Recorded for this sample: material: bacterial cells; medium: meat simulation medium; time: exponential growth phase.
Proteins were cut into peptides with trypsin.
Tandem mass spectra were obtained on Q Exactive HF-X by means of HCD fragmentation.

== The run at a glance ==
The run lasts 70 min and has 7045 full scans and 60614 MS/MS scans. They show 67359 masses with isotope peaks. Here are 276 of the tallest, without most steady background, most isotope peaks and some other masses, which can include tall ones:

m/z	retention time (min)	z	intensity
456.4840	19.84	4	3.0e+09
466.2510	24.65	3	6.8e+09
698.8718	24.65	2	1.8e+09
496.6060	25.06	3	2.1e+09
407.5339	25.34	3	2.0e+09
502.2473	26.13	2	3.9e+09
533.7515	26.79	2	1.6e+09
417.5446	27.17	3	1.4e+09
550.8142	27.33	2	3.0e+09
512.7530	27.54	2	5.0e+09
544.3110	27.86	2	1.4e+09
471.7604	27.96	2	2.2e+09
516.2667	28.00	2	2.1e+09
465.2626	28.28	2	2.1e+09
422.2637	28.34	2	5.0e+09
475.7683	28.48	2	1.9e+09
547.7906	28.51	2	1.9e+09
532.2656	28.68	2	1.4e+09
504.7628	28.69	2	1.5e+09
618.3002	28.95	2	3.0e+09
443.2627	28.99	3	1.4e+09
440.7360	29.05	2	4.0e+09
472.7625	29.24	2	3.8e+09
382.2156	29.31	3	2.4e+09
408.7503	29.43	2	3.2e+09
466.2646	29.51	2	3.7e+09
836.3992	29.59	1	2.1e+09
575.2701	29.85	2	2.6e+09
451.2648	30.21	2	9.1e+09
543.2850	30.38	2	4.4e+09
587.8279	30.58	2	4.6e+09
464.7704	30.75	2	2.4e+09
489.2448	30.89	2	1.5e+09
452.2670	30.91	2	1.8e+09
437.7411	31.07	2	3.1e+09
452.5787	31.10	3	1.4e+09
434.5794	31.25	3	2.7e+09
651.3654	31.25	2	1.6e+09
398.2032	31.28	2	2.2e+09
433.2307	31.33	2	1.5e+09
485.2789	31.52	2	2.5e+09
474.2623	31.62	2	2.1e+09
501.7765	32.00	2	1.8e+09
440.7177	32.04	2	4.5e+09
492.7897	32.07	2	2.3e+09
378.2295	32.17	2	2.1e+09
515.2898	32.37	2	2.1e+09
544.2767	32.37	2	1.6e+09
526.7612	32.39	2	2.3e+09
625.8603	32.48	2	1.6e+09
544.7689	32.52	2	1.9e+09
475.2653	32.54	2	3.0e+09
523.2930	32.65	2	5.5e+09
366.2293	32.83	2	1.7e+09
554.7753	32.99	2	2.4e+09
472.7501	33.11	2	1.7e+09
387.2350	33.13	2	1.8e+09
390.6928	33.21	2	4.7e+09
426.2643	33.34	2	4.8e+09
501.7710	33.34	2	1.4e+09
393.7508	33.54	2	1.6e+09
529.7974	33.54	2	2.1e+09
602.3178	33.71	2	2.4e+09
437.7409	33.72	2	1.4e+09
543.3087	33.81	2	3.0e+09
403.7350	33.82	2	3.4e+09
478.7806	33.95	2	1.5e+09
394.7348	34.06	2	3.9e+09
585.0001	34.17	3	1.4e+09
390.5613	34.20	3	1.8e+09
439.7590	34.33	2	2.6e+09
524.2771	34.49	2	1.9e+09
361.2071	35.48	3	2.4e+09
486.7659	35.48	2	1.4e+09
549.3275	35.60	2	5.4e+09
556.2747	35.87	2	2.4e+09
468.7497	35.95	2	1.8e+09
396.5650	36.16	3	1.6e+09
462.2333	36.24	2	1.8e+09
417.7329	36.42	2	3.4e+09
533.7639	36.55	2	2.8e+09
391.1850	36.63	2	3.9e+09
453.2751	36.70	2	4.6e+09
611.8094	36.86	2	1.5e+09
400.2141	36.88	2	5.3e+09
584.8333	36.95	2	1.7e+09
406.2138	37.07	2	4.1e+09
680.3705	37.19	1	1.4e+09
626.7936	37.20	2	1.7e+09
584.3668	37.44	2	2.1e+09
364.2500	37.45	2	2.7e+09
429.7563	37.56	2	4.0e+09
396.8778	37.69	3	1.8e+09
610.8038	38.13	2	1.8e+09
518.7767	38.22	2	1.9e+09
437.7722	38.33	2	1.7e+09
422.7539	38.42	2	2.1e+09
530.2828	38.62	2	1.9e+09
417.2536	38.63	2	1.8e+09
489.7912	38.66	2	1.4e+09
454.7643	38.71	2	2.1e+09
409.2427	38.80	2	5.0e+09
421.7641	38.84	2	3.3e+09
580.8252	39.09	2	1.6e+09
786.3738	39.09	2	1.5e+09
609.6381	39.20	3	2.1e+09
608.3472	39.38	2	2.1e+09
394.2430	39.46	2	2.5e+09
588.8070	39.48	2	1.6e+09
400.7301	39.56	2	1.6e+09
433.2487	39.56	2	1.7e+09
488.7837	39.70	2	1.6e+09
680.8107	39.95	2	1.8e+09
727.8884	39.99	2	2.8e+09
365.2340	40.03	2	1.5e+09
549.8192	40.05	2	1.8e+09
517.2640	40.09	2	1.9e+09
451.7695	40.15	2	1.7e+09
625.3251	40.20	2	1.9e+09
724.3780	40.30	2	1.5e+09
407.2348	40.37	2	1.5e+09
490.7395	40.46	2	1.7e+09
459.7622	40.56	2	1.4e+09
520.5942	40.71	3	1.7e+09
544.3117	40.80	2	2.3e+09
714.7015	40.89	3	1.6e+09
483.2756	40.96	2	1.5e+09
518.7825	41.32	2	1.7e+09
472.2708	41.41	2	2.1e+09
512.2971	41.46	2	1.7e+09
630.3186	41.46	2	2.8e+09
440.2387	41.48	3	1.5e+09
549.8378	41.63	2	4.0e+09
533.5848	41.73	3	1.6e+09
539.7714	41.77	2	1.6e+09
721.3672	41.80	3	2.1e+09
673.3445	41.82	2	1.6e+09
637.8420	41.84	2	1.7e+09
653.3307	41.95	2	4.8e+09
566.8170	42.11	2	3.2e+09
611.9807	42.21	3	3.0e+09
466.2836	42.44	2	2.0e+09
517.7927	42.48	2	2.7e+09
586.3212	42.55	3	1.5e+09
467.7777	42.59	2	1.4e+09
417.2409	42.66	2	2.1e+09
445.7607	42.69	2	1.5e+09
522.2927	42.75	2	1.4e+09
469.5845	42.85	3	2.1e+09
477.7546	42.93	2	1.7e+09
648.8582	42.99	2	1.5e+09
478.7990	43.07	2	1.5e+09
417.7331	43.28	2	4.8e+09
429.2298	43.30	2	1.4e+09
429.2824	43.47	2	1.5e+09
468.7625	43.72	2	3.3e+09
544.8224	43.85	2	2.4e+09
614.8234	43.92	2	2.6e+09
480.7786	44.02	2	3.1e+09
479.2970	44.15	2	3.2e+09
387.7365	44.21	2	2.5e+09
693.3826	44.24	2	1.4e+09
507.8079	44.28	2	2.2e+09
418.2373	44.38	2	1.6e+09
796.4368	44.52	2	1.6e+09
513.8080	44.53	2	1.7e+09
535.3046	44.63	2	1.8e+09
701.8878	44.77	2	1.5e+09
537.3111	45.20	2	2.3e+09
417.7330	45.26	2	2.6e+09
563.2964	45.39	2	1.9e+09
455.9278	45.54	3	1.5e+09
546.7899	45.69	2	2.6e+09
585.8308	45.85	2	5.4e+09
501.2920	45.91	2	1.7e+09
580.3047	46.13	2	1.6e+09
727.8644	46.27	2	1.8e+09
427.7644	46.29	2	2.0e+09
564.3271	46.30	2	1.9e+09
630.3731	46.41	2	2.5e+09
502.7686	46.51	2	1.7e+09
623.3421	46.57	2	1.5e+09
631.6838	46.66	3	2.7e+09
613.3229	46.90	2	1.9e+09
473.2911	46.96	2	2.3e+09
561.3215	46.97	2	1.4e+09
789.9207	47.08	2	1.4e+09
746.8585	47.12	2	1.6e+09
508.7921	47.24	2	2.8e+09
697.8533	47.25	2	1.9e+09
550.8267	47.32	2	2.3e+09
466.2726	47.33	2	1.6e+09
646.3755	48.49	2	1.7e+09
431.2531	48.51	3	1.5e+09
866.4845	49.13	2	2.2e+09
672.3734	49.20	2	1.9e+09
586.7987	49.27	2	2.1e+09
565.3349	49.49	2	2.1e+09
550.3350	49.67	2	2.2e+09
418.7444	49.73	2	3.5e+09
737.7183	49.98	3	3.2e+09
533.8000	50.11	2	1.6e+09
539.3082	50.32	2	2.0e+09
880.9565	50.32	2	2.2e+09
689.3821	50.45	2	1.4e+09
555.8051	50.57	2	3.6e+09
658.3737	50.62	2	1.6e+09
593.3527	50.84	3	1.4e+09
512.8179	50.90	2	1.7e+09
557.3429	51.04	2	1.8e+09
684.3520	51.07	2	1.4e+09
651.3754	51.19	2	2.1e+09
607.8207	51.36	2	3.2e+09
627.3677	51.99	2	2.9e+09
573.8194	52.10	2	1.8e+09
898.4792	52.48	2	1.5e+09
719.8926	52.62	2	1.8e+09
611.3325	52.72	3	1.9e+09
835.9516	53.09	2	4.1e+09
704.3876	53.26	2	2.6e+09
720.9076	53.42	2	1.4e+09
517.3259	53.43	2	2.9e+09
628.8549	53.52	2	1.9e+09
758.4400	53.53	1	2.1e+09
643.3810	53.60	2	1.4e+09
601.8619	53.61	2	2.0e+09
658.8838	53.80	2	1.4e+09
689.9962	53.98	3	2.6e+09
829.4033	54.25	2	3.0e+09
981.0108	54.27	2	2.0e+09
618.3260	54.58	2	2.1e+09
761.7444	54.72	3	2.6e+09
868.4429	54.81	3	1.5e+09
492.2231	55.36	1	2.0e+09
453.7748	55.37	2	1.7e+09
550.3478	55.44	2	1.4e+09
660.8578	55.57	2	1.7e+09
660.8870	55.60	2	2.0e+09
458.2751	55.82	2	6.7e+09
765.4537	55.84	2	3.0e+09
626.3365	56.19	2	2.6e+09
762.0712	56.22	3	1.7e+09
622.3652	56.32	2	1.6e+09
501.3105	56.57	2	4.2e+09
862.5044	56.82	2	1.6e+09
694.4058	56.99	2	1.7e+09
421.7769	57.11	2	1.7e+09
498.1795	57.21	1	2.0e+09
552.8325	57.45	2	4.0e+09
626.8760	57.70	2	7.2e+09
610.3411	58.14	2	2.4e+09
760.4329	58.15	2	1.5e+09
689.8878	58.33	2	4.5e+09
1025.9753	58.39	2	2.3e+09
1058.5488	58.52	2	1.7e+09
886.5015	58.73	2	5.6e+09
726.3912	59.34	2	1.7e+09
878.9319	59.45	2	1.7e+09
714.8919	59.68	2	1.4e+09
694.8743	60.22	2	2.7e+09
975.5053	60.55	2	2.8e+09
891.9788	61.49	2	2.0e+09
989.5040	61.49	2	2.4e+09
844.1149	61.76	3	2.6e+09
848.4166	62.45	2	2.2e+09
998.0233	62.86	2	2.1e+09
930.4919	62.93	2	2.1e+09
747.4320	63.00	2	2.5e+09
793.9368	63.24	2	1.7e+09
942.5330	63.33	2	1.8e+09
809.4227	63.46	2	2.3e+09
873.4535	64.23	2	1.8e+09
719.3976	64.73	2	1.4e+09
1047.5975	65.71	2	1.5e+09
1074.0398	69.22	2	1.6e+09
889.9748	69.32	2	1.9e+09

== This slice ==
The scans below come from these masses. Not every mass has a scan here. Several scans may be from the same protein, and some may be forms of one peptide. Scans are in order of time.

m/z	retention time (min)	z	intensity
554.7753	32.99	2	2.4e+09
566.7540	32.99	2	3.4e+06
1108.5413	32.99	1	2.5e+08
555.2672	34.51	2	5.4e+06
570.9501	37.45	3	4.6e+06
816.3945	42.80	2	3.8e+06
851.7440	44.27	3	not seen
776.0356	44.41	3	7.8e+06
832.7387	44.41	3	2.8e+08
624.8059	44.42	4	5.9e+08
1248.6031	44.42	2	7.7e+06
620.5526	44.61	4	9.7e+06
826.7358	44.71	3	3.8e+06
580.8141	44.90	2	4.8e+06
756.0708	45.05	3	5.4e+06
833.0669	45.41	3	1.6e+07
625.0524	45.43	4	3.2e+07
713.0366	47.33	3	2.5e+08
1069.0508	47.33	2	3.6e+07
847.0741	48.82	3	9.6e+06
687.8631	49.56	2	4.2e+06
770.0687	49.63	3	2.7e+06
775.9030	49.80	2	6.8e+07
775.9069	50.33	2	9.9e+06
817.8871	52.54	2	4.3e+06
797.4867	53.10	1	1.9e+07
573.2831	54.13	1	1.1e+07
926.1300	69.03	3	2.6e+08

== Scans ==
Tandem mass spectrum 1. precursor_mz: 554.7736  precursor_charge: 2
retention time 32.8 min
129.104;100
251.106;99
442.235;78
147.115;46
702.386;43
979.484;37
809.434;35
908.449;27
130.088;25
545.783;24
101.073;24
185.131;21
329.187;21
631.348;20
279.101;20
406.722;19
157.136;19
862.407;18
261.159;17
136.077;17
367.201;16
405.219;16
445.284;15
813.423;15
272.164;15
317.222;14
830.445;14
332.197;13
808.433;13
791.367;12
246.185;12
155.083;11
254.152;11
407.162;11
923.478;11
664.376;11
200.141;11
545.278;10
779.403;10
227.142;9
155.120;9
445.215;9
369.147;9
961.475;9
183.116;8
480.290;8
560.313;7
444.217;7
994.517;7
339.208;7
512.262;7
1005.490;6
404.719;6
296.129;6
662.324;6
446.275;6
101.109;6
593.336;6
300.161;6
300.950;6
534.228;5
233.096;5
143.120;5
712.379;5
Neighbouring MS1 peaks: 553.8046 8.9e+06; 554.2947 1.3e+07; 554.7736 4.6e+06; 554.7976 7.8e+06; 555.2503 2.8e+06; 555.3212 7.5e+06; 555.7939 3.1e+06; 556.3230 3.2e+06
First choice: DYQAADLANK
Match confidence: secure
Next best: nothing close
From: Trigger factor (tig, A0ABM9UZM0)
Matched peaks:
129.104: y1-18
251.106: a2
147.115: y1
702.386: y7
130.088: y1-17
101.073: immonium Q
631.348: y6
279.101: b2
406.722: y8-18^2
261.159: y2
136.077: immonium Y
445.284: y4
813.423: y8-17
830.445: y8
332.197: y3
407.162: b3
560.313: y5
101.109: immonium K
300.161: internal ADL

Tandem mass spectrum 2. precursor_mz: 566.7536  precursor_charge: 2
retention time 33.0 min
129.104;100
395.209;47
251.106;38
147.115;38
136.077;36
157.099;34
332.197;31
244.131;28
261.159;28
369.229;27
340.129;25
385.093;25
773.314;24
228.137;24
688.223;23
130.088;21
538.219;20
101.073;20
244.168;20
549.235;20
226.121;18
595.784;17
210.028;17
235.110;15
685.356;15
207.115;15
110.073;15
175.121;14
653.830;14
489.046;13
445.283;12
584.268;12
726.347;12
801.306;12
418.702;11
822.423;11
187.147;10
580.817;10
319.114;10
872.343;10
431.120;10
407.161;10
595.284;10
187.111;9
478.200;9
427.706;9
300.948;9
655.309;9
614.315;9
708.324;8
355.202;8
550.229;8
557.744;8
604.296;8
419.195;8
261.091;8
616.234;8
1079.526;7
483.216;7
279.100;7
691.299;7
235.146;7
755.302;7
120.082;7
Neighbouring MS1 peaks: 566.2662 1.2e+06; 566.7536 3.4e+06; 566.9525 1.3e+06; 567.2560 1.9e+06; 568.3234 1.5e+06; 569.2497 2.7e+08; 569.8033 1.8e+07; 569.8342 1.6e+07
Compared with scan 1, the neutral mass is about 23.96 Da heavier. Recurring here: that scan's b2, b3, y1, y2, y3 and y4. Moved by the same mass: scan 1's y5 to 584.268, y6 to 655.309, y7 to 726.347.
First choice: DYQAADLANK + an aluminium ion in place of three protons (+23.958 Da) (site open)
Match confidence: probable
Next best: nothing close
From: Trigger factor (tig, A0ABM9UZM0)
Matched peaks:
129.104: y1-18
251.106: a2
147.115: y1
136.077: immonium Y
332.197: y3
244.131: y2-17
261.159: y2
773.314: a7
688.223: b6
130.088: y1-17
101.073: immonium Q
549.235: b5
445.283: y4
584.268: y5
726.347: y7
801.306: b7
418.702: y8-18^2
872.343: b8
407.161: b3
478.200: b4
427.706: y8^2
655.309: y6
557.744: p-18^2
419.195: y8-17^2
261.091: b2-18
279.100: b2

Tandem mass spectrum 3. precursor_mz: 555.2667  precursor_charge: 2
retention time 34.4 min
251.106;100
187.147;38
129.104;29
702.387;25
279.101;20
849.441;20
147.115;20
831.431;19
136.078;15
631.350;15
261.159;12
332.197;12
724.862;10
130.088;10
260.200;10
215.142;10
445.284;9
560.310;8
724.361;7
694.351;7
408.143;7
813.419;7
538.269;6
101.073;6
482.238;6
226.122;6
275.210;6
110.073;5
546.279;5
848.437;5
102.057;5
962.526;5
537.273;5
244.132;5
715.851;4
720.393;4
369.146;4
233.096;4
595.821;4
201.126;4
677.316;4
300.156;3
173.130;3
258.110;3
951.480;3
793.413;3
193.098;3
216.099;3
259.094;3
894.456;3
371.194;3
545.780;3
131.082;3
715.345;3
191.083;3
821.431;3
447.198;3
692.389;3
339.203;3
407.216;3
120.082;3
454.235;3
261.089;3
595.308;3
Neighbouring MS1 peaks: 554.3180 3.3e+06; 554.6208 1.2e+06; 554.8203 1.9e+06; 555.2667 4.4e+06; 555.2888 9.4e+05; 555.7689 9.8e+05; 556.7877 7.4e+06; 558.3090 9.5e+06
Relative to scan 1, the neutral mass is about 0.99 Da heavier. Shared peaks include scan 1's b2, y1, y2, y3, y4, y5, y6 and y7. Moved by the same mass: scan 1's b3 to 408.143, y8 to 831.431.
First choice: DYQ(deam)AADLANK
Match confidence: secure
Next best: nothing close
From: Trigger factor (tig, A0ABM9UZM0)
Matched peaks:
251.106: a2
129.104: y1-18
702.387: y7
279.101: b2
147.115: y1
831.431: y8
136.078: immonium Y
631.350: y6
261.159: y2
332.197: y3
130.088: y1-17
445.284: y4
560.310: y5
408.143: b3
813.419: y8-18
244.132: y2-17
258.110: internal AAD
371.194: internal AADL
407.216: y8-18^2
261.089: b2-18

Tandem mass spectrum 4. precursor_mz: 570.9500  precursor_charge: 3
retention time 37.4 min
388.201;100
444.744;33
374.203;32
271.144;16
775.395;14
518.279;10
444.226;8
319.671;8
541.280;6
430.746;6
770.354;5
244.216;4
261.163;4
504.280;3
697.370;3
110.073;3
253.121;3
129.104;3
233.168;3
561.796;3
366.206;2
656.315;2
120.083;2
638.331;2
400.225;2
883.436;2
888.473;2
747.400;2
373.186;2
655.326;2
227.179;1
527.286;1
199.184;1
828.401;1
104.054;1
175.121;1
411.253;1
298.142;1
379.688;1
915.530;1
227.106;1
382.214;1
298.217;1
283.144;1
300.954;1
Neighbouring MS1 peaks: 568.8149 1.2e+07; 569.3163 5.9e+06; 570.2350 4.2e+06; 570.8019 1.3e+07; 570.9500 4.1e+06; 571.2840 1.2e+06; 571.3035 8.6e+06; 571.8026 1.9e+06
First choice: GDKVPEAMIDEDVHR
Match confidence: probable
Next best: nothing close
From: Trigger factor (tig, A0ABM9UZM0)
Matched peaks:
770.354: y6
697.370: b7
110.073: immonium H
656.315: y11^2
400.225: b4
883.436: y7
655.326: y5
828.401: b8
104.054: immonium M
175.121: y1
411.253: y3
382.214: b4-18
283.144: b3-18

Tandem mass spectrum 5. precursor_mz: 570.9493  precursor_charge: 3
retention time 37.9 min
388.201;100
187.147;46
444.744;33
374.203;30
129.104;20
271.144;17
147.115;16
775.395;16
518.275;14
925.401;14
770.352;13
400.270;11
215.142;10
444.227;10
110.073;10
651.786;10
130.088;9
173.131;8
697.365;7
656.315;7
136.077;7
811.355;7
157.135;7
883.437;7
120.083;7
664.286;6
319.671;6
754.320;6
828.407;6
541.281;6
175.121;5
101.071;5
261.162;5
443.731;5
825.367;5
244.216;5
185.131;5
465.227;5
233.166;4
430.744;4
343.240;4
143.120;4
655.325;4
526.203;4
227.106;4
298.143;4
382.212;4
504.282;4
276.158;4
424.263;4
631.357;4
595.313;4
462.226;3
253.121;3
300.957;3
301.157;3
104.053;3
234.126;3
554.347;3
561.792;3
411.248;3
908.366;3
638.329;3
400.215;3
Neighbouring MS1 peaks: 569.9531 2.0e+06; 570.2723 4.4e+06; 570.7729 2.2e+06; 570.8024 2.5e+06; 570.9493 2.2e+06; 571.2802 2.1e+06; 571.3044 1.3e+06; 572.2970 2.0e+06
The same precursor as scan 4 and at about the same time. The peaks in common include scan 4's b7, b8, y1, y3, y5, y6, y7 and y11^2.
First choice: GDKVPEAMIDEDVHR
Match confidence: probable
Next best: nothing close
From: Trigger factor (tig, A0ABM9UZM0)
Matched peaks:
770.352: y6
110.073: immonium H
697.365: b7
656.315: y11^2
811.355: b8-17
883.437: y7
828.407: b8
175.121: y1
655.325: y5
382.212: b4-18
301.157: b3
104.053: immonium M
411.248: y3
400.215: b4

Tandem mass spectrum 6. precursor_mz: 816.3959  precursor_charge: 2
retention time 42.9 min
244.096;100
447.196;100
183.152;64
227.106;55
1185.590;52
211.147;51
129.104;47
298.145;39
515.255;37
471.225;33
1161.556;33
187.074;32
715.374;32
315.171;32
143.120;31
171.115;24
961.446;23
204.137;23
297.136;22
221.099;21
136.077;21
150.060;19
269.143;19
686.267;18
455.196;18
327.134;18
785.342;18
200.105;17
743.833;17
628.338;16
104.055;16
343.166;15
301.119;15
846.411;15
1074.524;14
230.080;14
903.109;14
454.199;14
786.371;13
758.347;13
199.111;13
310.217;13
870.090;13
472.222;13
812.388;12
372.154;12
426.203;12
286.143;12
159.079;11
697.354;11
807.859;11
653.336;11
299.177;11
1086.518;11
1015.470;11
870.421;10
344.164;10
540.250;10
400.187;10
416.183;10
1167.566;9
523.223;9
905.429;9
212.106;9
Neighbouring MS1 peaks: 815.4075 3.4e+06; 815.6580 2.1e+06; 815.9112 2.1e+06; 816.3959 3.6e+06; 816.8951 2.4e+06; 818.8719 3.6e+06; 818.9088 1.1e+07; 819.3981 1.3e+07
First choice: AVDNASIDGDKVPEAM
Match confidence: secure
Next best: nothing close
From: Trigger factor (tig, A0ABM9UZM0)
Matched peaks:
447.196: y4
1185.590: b12
298.145: internal PEA
471.225: b5
1161.556: y11
143.120: a2
171.115: b2
961.446: y9
221.099: y2
150.060: y1
104.055: immonium M
301.119: internal DNA
846.411: y8
1074.524: y10
454.199: b5-17
786.371: b8
472.222: y9-18^2
286.143: b3
653.336: b7-18
1086.518: b11
540.250: b6-18
400.187: b4
416.183: internal DGDK

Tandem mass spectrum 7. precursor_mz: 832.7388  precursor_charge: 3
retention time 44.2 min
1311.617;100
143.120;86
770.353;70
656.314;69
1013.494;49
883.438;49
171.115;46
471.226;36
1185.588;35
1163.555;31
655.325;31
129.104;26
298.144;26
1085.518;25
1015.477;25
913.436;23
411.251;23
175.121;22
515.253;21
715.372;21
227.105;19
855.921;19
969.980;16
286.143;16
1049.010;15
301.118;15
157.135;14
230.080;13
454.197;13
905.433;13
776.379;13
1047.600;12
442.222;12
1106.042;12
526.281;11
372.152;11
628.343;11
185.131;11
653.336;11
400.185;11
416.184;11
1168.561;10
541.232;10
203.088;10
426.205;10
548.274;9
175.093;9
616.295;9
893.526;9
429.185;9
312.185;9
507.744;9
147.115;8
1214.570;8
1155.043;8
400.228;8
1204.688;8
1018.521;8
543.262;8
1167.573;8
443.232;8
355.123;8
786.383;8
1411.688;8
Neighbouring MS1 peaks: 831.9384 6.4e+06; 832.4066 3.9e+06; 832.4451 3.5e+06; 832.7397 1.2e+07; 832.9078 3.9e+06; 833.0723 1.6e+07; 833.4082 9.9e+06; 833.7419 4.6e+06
Relative to scan 4, the neutral mass is about 785.37 Da heavier. Recurring here: scan 4's y1, y3, y5, y6, y7 and y11^2. Moved by the same mass: scan 4's b4 to 1185.588 (b12 here).
First choice: AVDNASIDGDKVPEAMIDEDVHR
Match confidence: secure
Next best: nothing close
From: Trigger factor (tig, A0ABM9UZM0)
Matched peaks:
1311.617: y11
143.120: a2
770.353: y6
656.314: y11^2
1013.494: y18^2
883.438: y7
171.115: b2
471.226: b5
1185.588: b12
1163.555: y21^2
655.325: y5
298.144: internal PEA
1085.518: y9
913.436: y16^2
411.251: y3
175.121: y1
227.105: internal PE
855.921: y15^2
969.980: y17^2
286.143: b3
1049.010: y19^2
301.118: internal DNA
230.080: internal DN
454.197: b5-17
442.222: y7^2
1106.042: y20^2
526.281: y4
653.336: b7-18
400.185: b4
416.184: internal DGDK
1168.561: b12-17
541.232: b6-17
203.088: internal AM
175.093: internal AM-28
429.185: internal PEAM
312.185: y2
507.744: y8^2
1214.570: y10
1155.043: y21-17^2
400.228: internal GDKV
543.262: y9^2
1167.573: b12-18
443.232: a5
1411.688: b14

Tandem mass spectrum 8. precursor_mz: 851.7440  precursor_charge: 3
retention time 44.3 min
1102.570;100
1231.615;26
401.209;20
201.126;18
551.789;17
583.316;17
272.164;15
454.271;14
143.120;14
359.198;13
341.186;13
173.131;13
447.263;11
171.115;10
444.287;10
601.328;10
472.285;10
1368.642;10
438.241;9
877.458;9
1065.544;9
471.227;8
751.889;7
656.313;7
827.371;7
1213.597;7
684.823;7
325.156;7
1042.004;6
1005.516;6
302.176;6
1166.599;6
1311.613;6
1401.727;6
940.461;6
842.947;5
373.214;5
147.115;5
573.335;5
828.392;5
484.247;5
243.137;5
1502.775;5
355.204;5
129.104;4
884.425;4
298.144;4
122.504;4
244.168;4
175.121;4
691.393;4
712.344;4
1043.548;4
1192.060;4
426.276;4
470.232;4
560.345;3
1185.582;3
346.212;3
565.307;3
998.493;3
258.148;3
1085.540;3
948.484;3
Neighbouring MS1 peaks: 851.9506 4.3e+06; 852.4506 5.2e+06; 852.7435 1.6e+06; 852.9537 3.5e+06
First choice: AVDNASIDGDKVPEAMIDEDVH(cam)R
Match confidence: outside chance
Next best: AVDNASIDGDKVPEAMIDED(cam)VHR (outside chance)
The fragments leave the site open.
From: Trigger factor (tig, A0ABM9UZM0), if the peptide is right
Matched peaks, taking the likeliest candidate:
143.120: a2
171.115: b2
1368.642: y11
471.227: b5
827.371: y6
684.823: y11^2
1042.004: y18^2
940.461: y7
884.425: y15^2
175.121: y1
712.344: y5
1192.060: y21^2
1185.582: b12
998.493: y17^2
258.148: a3

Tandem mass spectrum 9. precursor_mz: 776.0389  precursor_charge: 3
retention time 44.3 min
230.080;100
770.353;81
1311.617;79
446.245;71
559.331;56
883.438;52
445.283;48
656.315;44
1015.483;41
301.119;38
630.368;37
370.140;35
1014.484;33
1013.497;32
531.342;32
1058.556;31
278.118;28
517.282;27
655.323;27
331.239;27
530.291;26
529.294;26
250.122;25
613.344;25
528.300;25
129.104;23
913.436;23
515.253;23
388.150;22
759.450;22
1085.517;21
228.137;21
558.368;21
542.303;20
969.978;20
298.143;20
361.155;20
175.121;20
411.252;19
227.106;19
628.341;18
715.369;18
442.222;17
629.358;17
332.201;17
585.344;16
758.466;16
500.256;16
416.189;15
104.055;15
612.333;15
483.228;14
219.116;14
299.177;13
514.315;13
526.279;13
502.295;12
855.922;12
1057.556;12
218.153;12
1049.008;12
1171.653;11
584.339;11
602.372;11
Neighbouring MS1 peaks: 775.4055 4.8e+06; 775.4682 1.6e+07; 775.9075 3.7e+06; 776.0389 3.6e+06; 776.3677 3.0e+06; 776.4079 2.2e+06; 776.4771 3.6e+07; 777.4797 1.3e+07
Relative to scan 7, the neutral mass is about 170.10 Da lighter. The two peak together, so the shorter may have broken off the longer in the ion source. The peaks in common include that scan's y9, y11, y11^2, y15^2, y16^2, y17^2, y18^2 and y19^2. Shifted by that mass: that scan's b4 to 230.080 (b2 here), b5 to 301.119 (b3 here), b12 to 1015.483 (b10 here).
First choice: DNASIDGDKVPEAMIDEDVHR
Match confidence: secure
Next best: nothing close
From: Trigger factor (tig, A0ABM9UZM0)
Matched peaks:
230.080: b2
770.353: y6
1311.617: y11
883.438: y7
656.315: y11^2
1015.483: b10
301.119: b3
370.140: b4-18
1014.484: y8
1013.497: y18^2
655.323: y5
913.436: y16^2
388.150: b4
1085.517: y9
969.978: y17^2
298.143: internal PEA
175.121: y1
411.252: y3
227.106: internal PE
442.222: y7^2
104.055: immonium M
483.228: b5-18
526.279: y4
855.922: y15^2
1049.008: y19^2

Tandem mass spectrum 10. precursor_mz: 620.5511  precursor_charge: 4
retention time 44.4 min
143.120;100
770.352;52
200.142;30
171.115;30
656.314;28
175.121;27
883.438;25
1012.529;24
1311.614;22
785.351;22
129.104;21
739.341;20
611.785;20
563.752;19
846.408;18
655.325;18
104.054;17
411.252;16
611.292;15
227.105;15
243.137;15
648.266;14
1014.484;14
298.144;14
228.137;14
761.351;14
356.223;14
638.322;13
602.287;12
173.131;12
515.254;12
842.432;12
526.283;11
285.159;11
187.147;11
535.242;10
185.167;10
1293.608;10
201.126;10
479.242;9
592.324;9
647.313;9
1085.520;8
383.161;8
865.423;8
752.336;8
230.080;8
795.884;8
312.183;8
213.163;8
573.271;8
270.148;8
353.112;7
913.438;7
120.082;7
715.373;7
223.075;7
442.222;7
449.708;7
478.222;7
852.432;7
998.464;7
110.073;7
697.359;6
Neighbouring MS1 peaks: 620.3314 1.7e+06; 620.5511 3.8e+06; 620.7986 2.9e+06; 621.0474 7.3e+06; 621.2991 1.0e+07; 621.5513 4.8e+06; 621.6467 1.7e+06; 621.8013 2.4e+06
Compared with scan 7, this peptide measures about 17.02 Da lighter. Recurring here: that scan's y5, y6, y7, y7^2, y9, y11, y11^2 and y16^2. Shifted by that mass: scan 7's b4 to 383.161.
First choice: AVDN(-nh3)ASIDGDKVPEAMIDEDVHR
Match confidence: favoured
Next best: nothing close
From: Trigger factor (tig, A0ABM9UZM0), if the peptide is right
Matched peaks:
143.120: a2
770.352: y6
171.115: b2
656.314: y11^2
175.121: y1
883.438: y7
1311.614: y11
846.408: b17-18^2
655.325: y5
104.054: immonium M
411.252: y3
227.105: internal PE
1014.484: y8
298.144: internal PEA
173.131: internal SI-28
526.283: y4
1293.608: y11-18
201.126: internal SI
647.313: y11-18^2
1085.520: y9
383.161: b4
865.423: y7-18
752.336: y6-18
312.183: y2
913.438: y16^2
442.222: y7^2
110.073: immonium H

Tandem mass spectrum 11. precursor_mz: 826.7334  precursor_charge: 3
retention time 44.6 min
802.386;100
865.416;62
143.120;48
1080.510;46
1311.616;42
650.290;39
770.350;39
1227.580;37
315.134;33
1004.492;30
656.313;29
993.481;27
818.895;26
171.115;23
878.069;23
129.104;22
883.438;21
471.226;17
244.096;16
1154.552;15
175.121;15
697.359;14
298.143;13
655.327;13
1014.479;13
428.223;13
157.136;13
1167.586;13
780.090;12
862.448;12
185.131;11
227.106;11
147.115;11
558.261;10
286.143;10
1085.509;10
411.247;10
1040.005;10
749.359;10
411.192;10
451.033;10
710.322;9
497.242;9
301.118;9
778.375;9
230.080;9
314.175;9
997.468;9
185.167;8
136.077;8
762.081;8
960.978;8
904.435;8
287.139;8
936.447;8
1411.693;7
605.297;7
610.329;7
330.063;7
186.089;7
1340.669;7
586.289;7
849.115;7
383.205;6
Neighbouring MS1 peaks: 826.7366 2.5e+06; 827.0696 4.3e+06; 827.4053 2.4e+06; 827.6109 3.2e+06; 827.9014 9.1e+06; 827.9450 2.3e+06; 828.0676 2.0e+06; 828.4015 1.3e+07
First choice: AVDNASIDGD(-h2o)KVPEAMIDEDVHR
Match confidence: uncertain
Next best: AVDNASID(-h2o)GDKVPEAMIDEDVHR (uncertain)
The fragments leave the site open.
From: Trigger factor (tig, A0ABM9UZM0)
Matched peaks, taking the likeliest candidate:
865.416: y7-18
143.120: a2
1311.616: y11
770.350: y6
1004.492: y18^2
656.313: y11^2
171.115: b2
883.438: y7
471.226: b5
1154.552: y21^2
175.121: y1
298.143: internal PEA
655.327: y5
1014.479: y8
1167.586: b12
558.261: b6
286.143: b3
1085.509: y9
411.247: y3
1040.005: y19^2
301.118: internal DNA
997.468: y8-17
960.978: y17^2
904.435: y16^2

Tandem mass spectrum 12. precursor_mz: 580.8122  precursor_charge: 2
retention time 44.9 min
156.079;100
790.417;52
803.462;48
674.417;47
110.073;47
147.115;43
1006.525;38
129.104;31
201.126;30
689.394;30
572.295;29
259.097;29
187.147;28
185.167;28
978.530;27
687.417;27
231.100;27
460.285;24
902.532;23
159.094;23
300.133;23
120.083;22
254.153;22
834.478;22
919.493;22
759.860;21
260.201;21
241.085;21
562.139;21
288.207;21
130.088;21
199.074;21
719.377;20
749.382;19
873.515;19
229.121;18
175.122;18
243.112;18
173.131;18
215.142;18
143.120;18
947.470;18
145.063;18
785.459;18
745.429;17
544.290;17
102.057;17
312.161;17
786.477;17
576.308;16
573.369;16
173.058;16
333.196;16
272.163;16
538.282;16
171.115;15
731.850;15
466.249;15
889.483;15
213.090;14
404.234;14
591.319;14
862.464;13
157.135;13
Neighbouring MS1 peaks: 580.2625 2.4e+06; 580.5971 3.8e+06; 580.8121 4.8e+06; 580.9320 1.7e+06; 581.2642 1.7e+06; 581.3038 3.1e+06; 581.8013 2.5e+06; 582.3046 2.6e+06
First choice: EEVETLAELK
Match confidence: secure
Next best: nothing close
From: Trigger factor (tig, A0ABM9UZM0)
Matched peaks:
803.462: y7
674.417: y6
147.115: y1
129.104: y1-18
572.295: p-17^2
259.097: b2
231.100: a2
460.285: y4
902.532: y8
260.201: y2
241.085: b2-18
130.088: y1-17
785.459: y7-18
102.057: a1
573.369: y5

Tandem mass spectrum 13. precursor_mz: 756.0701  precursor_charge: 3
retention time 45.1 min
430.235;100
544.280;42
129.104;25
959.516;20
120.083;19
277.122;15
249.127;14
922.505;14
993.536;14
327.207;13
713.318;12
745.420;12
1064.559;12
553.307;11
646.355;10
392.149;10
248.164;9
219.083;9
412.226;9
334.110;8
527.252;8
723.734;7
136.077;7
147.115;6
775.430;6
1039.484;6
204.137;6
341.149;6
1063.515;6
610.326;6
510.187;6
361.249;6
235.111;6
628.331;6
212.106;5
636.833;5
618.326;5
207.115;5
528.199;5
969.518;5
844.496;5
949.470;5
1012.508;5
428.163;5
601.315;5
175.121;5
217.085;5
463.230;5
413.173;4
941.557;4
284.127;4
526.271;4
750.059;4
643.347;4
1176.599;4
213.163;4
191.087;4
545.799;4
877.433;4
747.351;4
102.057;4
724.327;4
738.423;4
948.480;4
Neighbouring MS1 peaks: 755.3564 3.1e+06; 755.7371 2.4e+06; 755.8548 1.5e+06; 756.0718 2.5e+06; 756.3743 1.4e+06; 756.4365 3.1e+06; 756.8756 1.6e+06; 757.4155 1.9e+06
First choice: KLTEDKAESAQAAFEDAVITK via the M+1 peak
Match confidence: probable
Next best: nothing close
From: Trigger factor (tig, A0ABM9UZM0)
Matched peaks:
129.104: y1-18
120.083: immonium F
922.505: y8
993.536: y9
248.164: y2
147.115: y1
775.430: y7
361.249: y3
636.833: b12^2
1012.508: y19^2
601.315: b11^2
750.059: p-17^3
102.057: immonium E

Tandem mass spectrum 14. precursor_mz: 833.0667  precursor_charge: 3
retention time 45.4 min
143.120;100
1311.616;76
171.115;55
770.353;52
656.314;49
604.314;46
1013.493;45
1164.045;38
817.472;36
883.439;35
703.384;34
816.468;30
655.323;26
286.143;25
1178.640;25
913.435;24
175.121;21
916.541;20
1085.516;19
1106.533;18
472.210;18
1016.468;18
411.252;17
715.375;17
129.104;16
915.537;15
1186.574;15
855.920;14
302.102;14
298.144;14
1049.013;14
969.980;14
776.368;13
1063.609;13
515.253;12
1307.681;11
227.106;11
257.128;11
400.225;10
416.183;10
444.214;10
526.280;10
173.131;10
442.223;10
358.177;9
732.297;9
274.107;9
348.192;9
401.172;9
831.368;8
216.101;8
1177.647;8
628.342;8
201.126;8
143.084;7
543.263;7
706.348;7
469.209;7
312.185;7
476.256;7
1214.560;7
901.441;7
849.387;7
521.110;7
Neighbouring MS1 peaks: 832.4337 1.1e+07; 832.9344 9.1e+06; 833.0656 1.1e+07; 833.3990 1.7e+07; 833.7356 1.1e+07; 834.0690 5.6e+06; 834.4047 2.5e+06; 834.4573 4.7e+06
Relative to scan 7, this peptide measures about 0.98 Da heavier. The peaks in common include scan 7's y10, y11, y11^2, y15^2, y16^2, y17^2, y18^2 and y19^2. Moved by the same mass, divided by the ion's charge: that scan's b4 to 401.172, b5 to 472.210, b12 to 1186.574, y20^2 to 1106.533, y21^2 to 1164.045.
First choice: AVDN(deam)ASIDGDKVPEAMIDEDVHR
Match confidence: secure
Next best: nothing close
From: Trigger factor (tig, A0ABM9UZM0)
Matched peaks:
143.120: a2
1311.616: y11
171.115: b2
770.353: y6
656.314: y11^2
1013.493: y18^2
1164.045: y21^2
883.439: y7
655.323: y5
286.143: b3
913.435: y16^2
175.121: y1
1085.516: y9
1106.533: y20^2
472.210: b5
411.252: y3
1186.574: b12
855.920: y15^2
302.102: internal DN(deam)A
298.144: internal PEA
1049.013: y19^2
969.980: y17^2
776.368: y21^3
227.106: internal PE
400.225: internal GDKV
416.183: internal DGDK
444.214: a5
526.280: y4
173.131: internal SI-28
442.223: y7^2
274.107: internal N(deam)AS
401.172: b4
201.126: internal SI
543.263: y9^2
312.185: y2
1214.560: y10

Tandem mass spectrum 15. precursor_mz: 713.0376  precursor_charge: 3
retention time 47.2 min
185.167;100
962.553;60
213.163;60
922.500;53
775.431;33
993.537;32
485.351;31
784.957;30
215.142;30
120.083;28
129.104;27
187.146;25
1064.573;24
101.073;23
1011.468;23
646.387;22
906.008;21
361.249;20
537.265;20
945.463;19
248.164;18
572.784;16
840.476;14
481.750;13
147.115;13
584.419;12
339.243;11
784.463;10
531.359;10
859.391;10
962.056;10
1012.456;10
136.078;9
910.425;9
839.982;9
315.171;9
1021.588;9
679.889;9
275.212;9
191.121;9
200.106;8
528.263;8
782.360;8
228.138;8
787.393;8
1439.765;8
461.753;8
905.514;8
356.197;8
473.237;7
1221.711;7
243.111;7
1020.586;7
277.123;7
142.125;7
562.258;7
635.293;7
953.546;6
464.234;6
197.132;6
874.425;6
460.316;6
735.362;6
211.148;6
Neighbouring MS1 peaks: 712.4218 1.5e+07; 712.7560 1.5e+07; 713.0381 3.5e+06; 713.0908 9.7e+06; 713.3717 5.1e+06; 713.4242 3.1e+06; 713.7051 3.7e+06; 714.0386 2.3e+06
First choice: LTEDKAESAQAAFEDAVITK
Match confidence: secure
Next best: nothing close
From: Trigger factor (tig, A0ABM9UZM0)
Matched peaks:
922.500: y8
775.431: y7
993.537: y9
215.142: b2
120.083: immonium F
129.104: y1-18
187.146: a2
1064.573: y10
101.073: immonium Q
646.387: y6
361.249: y3
537.265: b10^2
945.463: b9
248.164: y2
572.784: b11^2
147.115: y1
531.359: y5
528.263: b10-18^2
787.393: b7
461.753: y8^2
473.237: b9^2
464.234: b9-18^2
197.132: b2-18
874.425: b8
460.316: y4
Probable second peptide in the scan: LSNVTQFMAEER/2 at m/z 712.85, with b3 315.171, y5 635.293, y6 782.360, y7 910.425, y8 1011.468

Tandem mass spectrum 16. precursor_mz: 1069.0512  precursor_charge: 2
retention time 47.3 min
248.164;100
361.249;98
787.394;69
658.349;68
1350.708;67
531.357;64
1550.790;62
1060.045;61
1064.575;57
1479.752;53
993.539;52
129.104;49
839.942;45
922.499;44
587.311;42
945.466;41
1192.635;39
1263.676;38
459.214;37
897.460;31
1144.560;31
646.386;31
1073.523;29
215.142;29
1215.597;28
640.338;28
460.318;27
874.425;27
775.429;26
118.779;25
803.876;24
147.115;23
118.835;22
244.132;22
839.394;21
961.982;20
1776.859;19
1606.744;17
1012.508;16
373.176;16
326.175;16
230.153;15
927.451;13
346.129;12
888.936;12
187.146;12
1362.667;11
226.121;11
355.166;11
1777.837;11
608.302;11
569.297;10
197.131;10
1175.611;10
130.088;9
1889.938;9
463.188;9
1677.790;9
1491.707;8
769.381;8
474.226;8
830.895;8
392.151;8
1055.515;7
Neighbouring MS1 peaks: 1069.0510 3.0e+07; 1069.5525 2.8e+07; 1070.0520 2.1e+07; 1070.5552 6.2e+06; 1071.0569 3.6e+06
The same neutral mass as scan 15, at another charge and at about the same time. Recurring here: scan 15's y3, y4, y5, y6, y7, y8, y9 and y10.
First choice: LTEDKAESAQAAFEDAVITK
Match confidence: secure
Next best: nothing close
From: Trigger factor (tig, A0ABM9UZM0)
Matched peaks:
248.164: y2
361.249: y3
787.394: b7
658.349: b6
1350.708: y13
531.357: y5
1550.790: y15
1060.045: p-18^2
1064.575: y10
1479.752: y14
993.539: y9
129.104: y1-18
839.942: y16^2
922.499: y8
587.311: b5
945.466: b9
1192.635: y11
1263.676: y12
459.214: b4
897.460: y17^2
1144.560: b11
646.386: y6
1073.523: b10
215.142: b2
1215.597: b12
640.338: b6-18
460.318: y4
874.425: b8
775.429: y7
803.876: b15^2
147.115: y1
244.132: internal DK
839.394: b16^2
961.982: y18^2
1776.859: b17
1606.744: b15
1012.508: y19^2
373.176: internal EDK
326.175: b3-18
230.153: y2-18
927.451: b9-18
346.129: internal TED
888.936: b17^2
187.146: a2
1362.667: b13
355.166: internal EDK-18
608.302: b12^2
569.297: b5-18
197.131: b2-18
1175.611: y11-17
130.088: y1-17
1889.938: b18
463.188: internal AFED
1677.790: b16
1491.707: b14
769.381: b7-18
474.226: internal TEDK
392.151: internal FED
1055.515: b10-18

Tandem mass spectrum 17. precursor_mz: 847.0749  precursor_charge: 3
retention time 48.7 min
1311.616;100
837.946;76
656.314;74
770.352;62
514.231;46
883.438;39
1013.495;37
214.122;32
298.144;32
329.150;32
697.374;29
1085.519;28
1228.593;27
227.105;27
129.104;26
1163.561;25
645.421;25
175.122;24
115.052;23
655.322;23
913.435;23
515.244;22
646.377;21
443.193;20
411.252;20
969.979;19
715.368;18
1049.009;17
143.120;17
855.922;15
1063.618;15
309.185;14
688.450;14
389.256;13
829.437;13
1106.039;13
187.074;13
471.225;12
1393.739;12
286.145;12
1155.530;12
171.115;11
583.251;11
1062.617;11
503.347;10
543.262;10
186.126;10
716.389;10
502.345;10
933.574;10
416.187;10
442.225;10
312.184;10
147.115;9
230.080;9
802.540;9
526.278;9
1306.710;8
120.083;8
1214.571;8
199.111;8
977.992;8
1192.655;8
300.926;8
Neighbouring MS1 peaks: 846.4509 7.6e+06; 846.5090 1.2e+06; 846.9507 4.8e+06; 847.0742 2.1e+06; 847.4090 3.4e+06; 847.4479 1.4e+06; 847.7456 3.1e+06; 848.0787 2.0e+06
Compared with scan 7, this peptide measures about 43.01 Da heavier. Recurring here: that scan's y11^2, y15^2, y16^2, y17^2, y18^2, y19^2, y20^2 and y21^2. Shifted by that mass: that scan's b2 to 214.122, b3 to 329.150, b4 to 443.193, b5 to 514.231, b12 to 1228.593.
First choice: (carb)-AVDNASIDGDKVPEAMIDEDVHR
Match confidence: probable
Next best: nothing close
From: Trigger factor (tig, A0ABM9UZM0)
Matched peaks:
1311.616: y11
656.314: y11^2
770.352: y6
514.231: b5
883.438: y7
1013.495: y18^2
214.122: b2
298.144: internal PEA
329.150: b3
1085.519: y9
1228.593: b12
227.105: internal PE
1163.561: y21^2
175.122: y1
115.052: b1
655.322: y5
913.435: y16^2
443.193: b4
411.252: y3
969.979: y17^2
1049.009: y19^2
855.922: y15^2
1106.039: y20^2
286.145: internal IDG
583.251: b6-18
543.262: y9^2
186.126: a2
442.225: y7^2
312.184: y2
230.080: internal DN
526.278: y4
1214.571: y10
199.111: internal PE-28

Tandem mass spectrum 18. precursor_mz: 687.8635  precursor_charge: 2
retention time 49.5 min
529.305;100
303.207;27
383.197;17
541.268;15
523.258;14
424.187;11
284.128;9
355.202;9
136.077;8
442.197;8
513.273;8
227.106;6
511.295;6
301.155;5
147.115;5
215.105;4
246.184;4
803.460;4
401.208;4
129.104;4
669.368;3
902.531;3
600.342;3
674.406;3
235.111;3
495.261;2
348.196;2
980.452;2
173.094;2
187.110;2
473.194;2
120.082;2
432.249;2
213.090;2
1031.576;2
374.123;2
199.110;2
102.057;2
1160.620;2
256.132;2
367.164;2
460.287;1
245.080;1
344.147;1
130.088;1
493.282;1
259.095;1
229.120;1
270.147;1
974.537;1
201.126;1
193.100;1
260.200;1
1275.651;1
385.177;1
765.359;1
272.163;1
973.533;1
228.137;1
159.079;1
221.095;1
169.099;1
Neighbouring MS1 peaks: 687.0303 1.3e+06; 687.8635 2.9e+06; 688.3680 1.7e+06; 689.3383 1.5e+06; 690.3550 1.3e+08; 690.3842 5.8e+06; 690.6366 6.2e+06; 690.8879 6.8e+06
Against scan 12, the neutral mass is about 214.10 Da heavier. Recurring here: scan 12's y1, y2, y4, y7 and y8. Shifted by that mass: scan 12's b2 to 473.194 (b4 here).
First choice: VDEEVETLAELK
Match confidence: probable
Next best: nothing close
From: Trigger factor (tig, A0ABM9UZM0)
Matched peaks:
147.115: y1
215.105: b2
803.460: y7
129.104: y1-18
902.531: y8
187.110: a2
473.194: b4
1031.576: y9
102.057: immonium E
1160.620: y10
460.287: y4
344.147: b3
130.088: y1-17
260.200: y2
1275.651: y11

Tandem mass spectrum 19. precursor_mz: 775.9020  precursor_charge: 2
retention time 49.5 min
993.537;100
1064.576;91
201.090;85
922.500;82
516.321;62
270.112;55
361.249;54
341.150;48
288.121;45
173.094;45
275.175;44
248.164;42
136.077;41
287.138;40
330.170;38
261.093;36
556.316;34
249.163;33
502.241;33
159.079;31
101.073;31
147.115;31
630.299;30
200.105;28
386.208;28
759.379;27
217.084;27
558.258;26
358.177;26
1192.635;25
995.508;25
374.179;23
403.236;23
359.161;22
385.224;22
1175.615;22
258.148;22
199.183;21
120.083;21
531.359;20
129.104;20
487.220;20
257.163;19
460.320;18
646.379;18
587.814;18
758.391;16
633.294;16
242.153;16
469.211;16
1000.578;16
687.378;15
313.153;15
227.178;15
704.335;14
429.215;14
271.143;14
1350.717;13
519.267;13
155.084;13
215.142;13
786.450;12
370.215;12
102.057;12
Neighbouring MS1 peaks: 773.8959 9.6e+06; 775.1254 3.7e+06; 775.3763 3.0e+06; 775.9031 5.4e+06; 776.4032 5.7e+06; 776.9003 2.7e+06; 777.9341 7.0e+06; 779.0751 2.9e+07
Against scan 16, this peptide measures about 586.30 Da lighter. Shared peaks include scan 16's y4, y5, y6, y8, y9, y10, y11 and y13. Moved by the same mass: that scan's b7 to 201.090 (b2 here), b8 to 288.121 (b3 here), b9 to 359.161 (b4 here), b10 to 487.220 (b5 here), b11 to 558.258 (b6 here).
First choice: AESAQAAFEDAVITK
Match confidence: secure
Next best: nothing close
From: Trigger factor (tig, A0ABM9UZM0)
Matched peaks:
993.537: y9
1064.576: y10
201.090: b2
922.500: y8
270.112: b3-18
361.249: y3
341.150: b4-18
288.121: b3
173.094: a2
248.164: y2
287.138: internal SAQ
159.079: internal SA
101.073: immonium Q
147.115: y1
200.105: internal AQ
217.084: internal ES
558.258: b6
358.177: internal SAQA
1192.635: y11
359.161: b4
1175.615: y11-17
120.083: immonium F
531.359: y5
129.104: y1-18
487.220: b5
460.320: y4
646.379: y6
587.814: y11-18^2
469.211: b5-18
271.143: internal AQA
1350.717: y13
215.142: internal IT
102.057: immonium E

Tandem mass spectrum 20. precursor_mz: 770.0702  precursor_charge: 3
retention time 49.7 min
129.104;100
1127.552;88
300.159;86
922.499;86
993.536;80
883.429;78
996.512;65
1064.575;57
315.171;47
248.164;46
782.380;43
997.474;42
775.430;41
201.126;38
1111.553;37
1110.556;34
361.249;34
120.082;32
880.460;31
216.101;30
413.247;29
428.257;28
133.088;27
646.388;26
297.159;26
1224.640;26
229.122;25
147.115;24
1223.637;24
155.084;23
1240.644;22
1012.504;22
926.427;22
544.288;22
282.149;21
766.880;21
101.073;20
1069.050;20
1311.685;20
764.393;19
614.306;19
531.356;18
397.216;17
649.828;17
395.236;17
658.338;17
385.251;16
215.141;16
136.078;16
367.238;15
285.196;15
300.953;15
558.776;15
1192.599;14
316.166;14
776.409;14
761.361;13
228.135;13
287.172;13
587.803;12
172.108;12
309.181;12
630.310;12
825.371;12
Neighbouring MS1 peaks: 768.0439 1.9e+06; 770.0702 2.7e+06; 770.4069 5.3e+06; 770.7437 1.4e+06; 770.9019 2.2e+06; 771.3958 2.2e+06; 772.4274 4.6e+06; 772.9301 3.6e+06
Against scan 15, this peptide measures about 171.10 Da heavier. Recurring here: that scan's y2, y3, y5, y6, y7, y8, y9 and y10. Moved by the same mass, divided by the ion's charge: that scan's b11^2 to 658.338 (b12^2 here).
First choice: (carb)-KLTEDKAESAQAAFEDAVITK
Match confidence: probable
Next best: nothing close
From: Trigger factor (tig, A0ABM9UZM0)
Matched peaks:
129.104: y1-18
922.499: y8
993.536: y9
1064.575: y10
315.171: internal DKA
248.164: y2
775.430: y7
361.249: y3
120.082: immonium F
646.388: y6
147.115: y1
1012.504: y19^2
101.073: immonium Q
1069.050: y20^2
764.393: p-17^3
614.306: b11-17^2
531.356: y5
649.828: b12-17^2
658.338: b12^2
385.251: internal AVIT
285.196: b2
172.108: b1
630.310: b5

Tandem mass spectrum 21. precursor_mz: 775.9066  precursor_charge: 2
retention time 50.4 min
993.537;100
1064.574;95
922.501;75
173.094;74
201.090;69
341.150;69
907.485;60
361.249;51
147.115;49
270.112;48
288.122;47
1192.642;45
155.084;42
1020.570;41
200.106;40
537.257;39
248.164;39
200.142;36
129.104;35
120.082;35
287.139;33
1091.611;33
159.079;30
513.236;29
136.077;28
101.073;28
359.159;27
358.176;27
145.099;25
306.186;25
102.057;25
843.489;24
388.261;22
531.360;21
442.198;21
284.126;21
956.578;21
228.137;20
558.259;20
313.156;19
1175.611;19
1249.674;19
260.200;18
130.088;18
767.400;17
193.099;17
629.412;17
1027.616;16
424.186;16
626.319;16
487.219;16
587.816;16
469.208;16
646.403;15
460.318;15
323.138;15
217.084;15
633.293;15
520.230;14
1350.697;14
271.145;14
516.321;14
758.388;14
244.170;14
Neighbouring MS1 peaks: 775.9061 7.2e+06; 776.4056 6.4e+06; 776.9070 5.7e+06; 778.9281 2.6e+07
Same precursor as scan 19. Shared peaks include that scan's y3, y4, y5, y8, y9, y10, y11 and y13.
First choice: AESAQAAFEDAVITK
Match confidence: probable
Next best: nothing close
From: Trigger factor (tig, A0ABM9UZM0)
Matched peaks:
993.537: y9
1064.574: y10
922.501: y8
173.094: a2
201.090: b2
341.150: b4-18
361.249: y3
147.115: y1
270.112: b3-18
288.122: b3
1192.642: y11
200.106: internal AQ
248.164: y2
129.104: y1-18
120.082: immonium F
287.139: internal SAQ
159.079: internal SA
101.073: immonium Q
359.159: b4
358.176: internal SAQA
102.057: immonium E
531.360: y5
558.259: b6
1175.611: y11-17
130.088: y1-17
487.219: b5
587.816: y11-18^2
469.208: b5-18
460.318: y4
217.084: internal ES
1350.697: y13
271.145: internal AQA

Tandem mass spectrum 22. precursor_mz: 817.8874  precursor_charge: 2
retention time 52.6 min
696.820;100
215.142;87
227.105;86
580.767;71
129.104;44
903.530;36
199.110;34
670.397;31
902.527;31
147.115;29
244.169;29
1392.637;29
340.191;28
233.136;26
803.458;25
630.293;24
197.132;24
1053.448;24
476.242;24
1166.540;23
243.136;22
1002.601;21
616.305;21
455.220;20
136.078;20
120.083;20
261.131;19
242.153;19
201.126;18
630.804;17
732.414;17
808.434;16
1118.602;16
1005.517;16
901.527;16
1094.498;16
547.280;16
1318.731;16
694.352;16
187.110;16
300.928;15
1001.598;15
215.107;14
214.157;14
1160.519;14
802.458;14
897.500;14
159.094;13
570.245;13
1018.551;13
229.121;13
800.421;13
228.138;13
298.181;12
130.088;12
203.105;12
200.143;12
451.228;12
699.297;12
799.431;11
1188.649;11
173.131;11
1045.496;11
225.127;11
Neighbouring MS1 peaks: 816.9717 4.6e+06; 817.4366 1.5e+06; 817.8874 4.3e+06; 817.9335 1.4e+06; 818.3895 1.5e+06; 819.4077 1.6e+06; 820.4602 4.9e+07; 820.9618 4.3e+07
First choice: ELPEIDDEFAKDVD
Match confidence: secure
Next best: nothing close
From: Trigger factor (tig, A0ABM9UZM0)
Matched peaks:
696.820: y12^2
215.142: a2
1392.637: y12
340.191: b3
1053.448: y9
476.242: y4
1166.540: y10
243.136: b2
455.220: internal PEID
120.083: immonium F
547.280: y5
694.352: y6
215.107: y2-18
570.245: internal PEIDD
451.228: b4-18
699.297: internal PEIDDE
225.127: b2-18

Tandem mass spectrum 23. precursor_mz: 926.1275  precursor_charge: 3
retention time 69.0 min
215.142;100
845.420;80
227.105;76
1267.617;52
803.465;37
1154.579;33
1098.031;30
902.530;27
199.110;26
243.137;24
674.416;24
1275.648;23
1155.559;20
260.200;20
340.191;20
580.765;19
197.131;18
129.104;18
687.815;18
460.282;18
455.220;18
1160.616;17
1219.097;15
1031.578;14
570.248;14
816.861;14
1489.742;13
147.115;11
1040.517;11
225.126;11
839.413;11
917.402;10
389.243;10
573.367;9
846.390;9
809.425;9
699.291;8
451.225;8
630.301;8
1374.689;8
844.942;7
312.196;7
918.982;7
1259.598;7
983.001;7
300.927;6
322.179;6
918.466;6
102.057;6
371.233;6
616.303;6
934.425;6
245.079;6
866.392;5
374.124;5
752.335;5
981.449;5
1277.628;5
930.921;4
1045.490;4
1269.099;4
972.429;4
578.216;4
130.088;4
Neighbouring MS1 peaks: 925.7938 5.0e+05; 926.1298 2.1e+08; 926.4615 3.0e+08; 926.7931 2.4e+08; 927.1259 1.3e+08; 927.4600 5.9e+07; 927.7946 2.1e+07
Against scan 22, the neutral mass is about 1141.60 Da heavier. Recurring here: that scan's b2 and b3. Moved by the same mass, divided by the ion's charge: that scan's y12^2 to 1267.617 (y22^2 here).
First choice: ELPEIDDEFAKDVDEEVETLAELK
Match confidence: secure
Next best: nothing close
From: Trigger factor (tig, A0ABM9UZM0)
Matched peaks:
215.142: a2
845.420: y22^3
227.105: internal PE
1267.617: y22^2
803.465: y7
1154.579: y20^2
1098.031: y19^2
902.530: y8
199.110: internal PE-28
243.137: b2
674.416: y6
1275.648: y11
260.200: y2
340.191: b3
129.104: y1-18
460.282: y4
455.220: internal PEID
1160.616: y10
1219.097: y21^2
1031.578: y9
570.248: internal PEIDD
1489.742: y13
147.115: y1
1040.517: y18^2
225.126: b2-18
389.243: y3
573.367: y5
809.425: y14^2
699.291: internal PEIDDE
451.225: b4-18
844.942: y15^2
312.196: a3
983.001: y17^2
322.179: b3-18
102.057: a1
371.233: y3-18
245.079: internal DE
374.124: internal DEE
130.088: y1-17

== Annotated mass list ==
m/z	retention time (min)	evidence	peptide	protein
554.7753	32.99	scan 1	DYQAADLANK	tig
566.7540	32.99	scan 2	DYQAADLANK, carrying an aluminium ion in place of three protons (+23.958 Da) at an undetermined site	tig
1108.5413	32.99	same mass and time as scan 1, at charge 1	DYQAADLANK	tig
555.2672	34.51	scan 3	DYQ(deam)AADLANK	tig
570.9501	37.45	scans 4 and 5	GDKVPEAMIDEDVHR	tig
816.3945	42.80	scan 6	AVDNASIDGDKVPEAM	tig
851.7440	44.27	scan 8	AVDNASIDGDKVPEAMIDEDVH(cam)R (only a guess)	tig, if the peptide is right
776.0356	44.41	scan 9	DNASIDGDKVPEAMIDEDVHR	tig
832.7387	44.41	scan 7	AVDNASIDGDKVPEAMIDEDVHR	tig
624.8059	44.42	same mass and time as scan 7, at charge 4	AVDNASIDGDKVPEAMIDEDVHR	tig
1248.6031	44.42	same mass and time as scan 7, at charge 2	AVDNASIDGDKVPEAMIDEDVHR	tig
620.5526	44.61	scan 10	AVDN(-nh3)ASIDGDKVPEAMIDEDVHR (uncertain)	tig, if the peptide is right
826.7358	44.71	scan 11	AVDNASIDGD(-h2o)KVPEAMIDEDVHR (site uncertain)	tig
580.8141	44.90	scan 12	EEVETLAELK	tig
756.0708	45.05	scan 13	KLTEDKAESAQAAFEDAVITK via the M+1 peak	tig
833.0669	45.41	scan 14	AVDN(deam)ASIDGDKVPEAMIDEDVHR	tig
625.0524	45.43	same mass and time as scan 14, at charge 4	AVDN(deam)ASIDGDKVPEAMIDEDVHR	tig
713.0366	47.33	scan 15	LTEDKAESAQAAFEDAVITK	tig
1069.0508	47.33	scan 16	LTEDKAESAQAAFEDAVITK	tig
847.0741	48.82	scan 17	(carb)-AVDNASIDGDKVPEAMIDEDVHR	tig
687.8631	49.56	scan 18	VDEEVETLAELK	tig
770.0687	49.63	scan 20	(carb)-KLTEDKAESAQAAFEDAVITK	tig
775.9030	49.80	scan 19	AESAQAAFEDAVITK	tig
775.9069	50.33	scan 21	AESAQAAFEDAVITK	tig
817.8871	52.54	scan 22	ELPEIDDEFAKDVD	tig
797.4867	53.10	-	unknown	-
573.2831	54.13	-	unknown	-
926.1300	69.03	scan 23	ELPEIDDEFAKDVDEEVETLAELK	tig

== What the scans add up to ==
- Scans 1, 2, 3, 4, 5, 6, 7, 9, 11, 12, 13, 14, 15, 16, 17, 18, 19, 20, 21, 22 and 23: 12 peptides of Trigger factor (tig, A0ABM9UZM0). These scans cover residues 224-233, 248-271 and 277-320 of its 431 residues. Scans 8 and 10 may belong here too.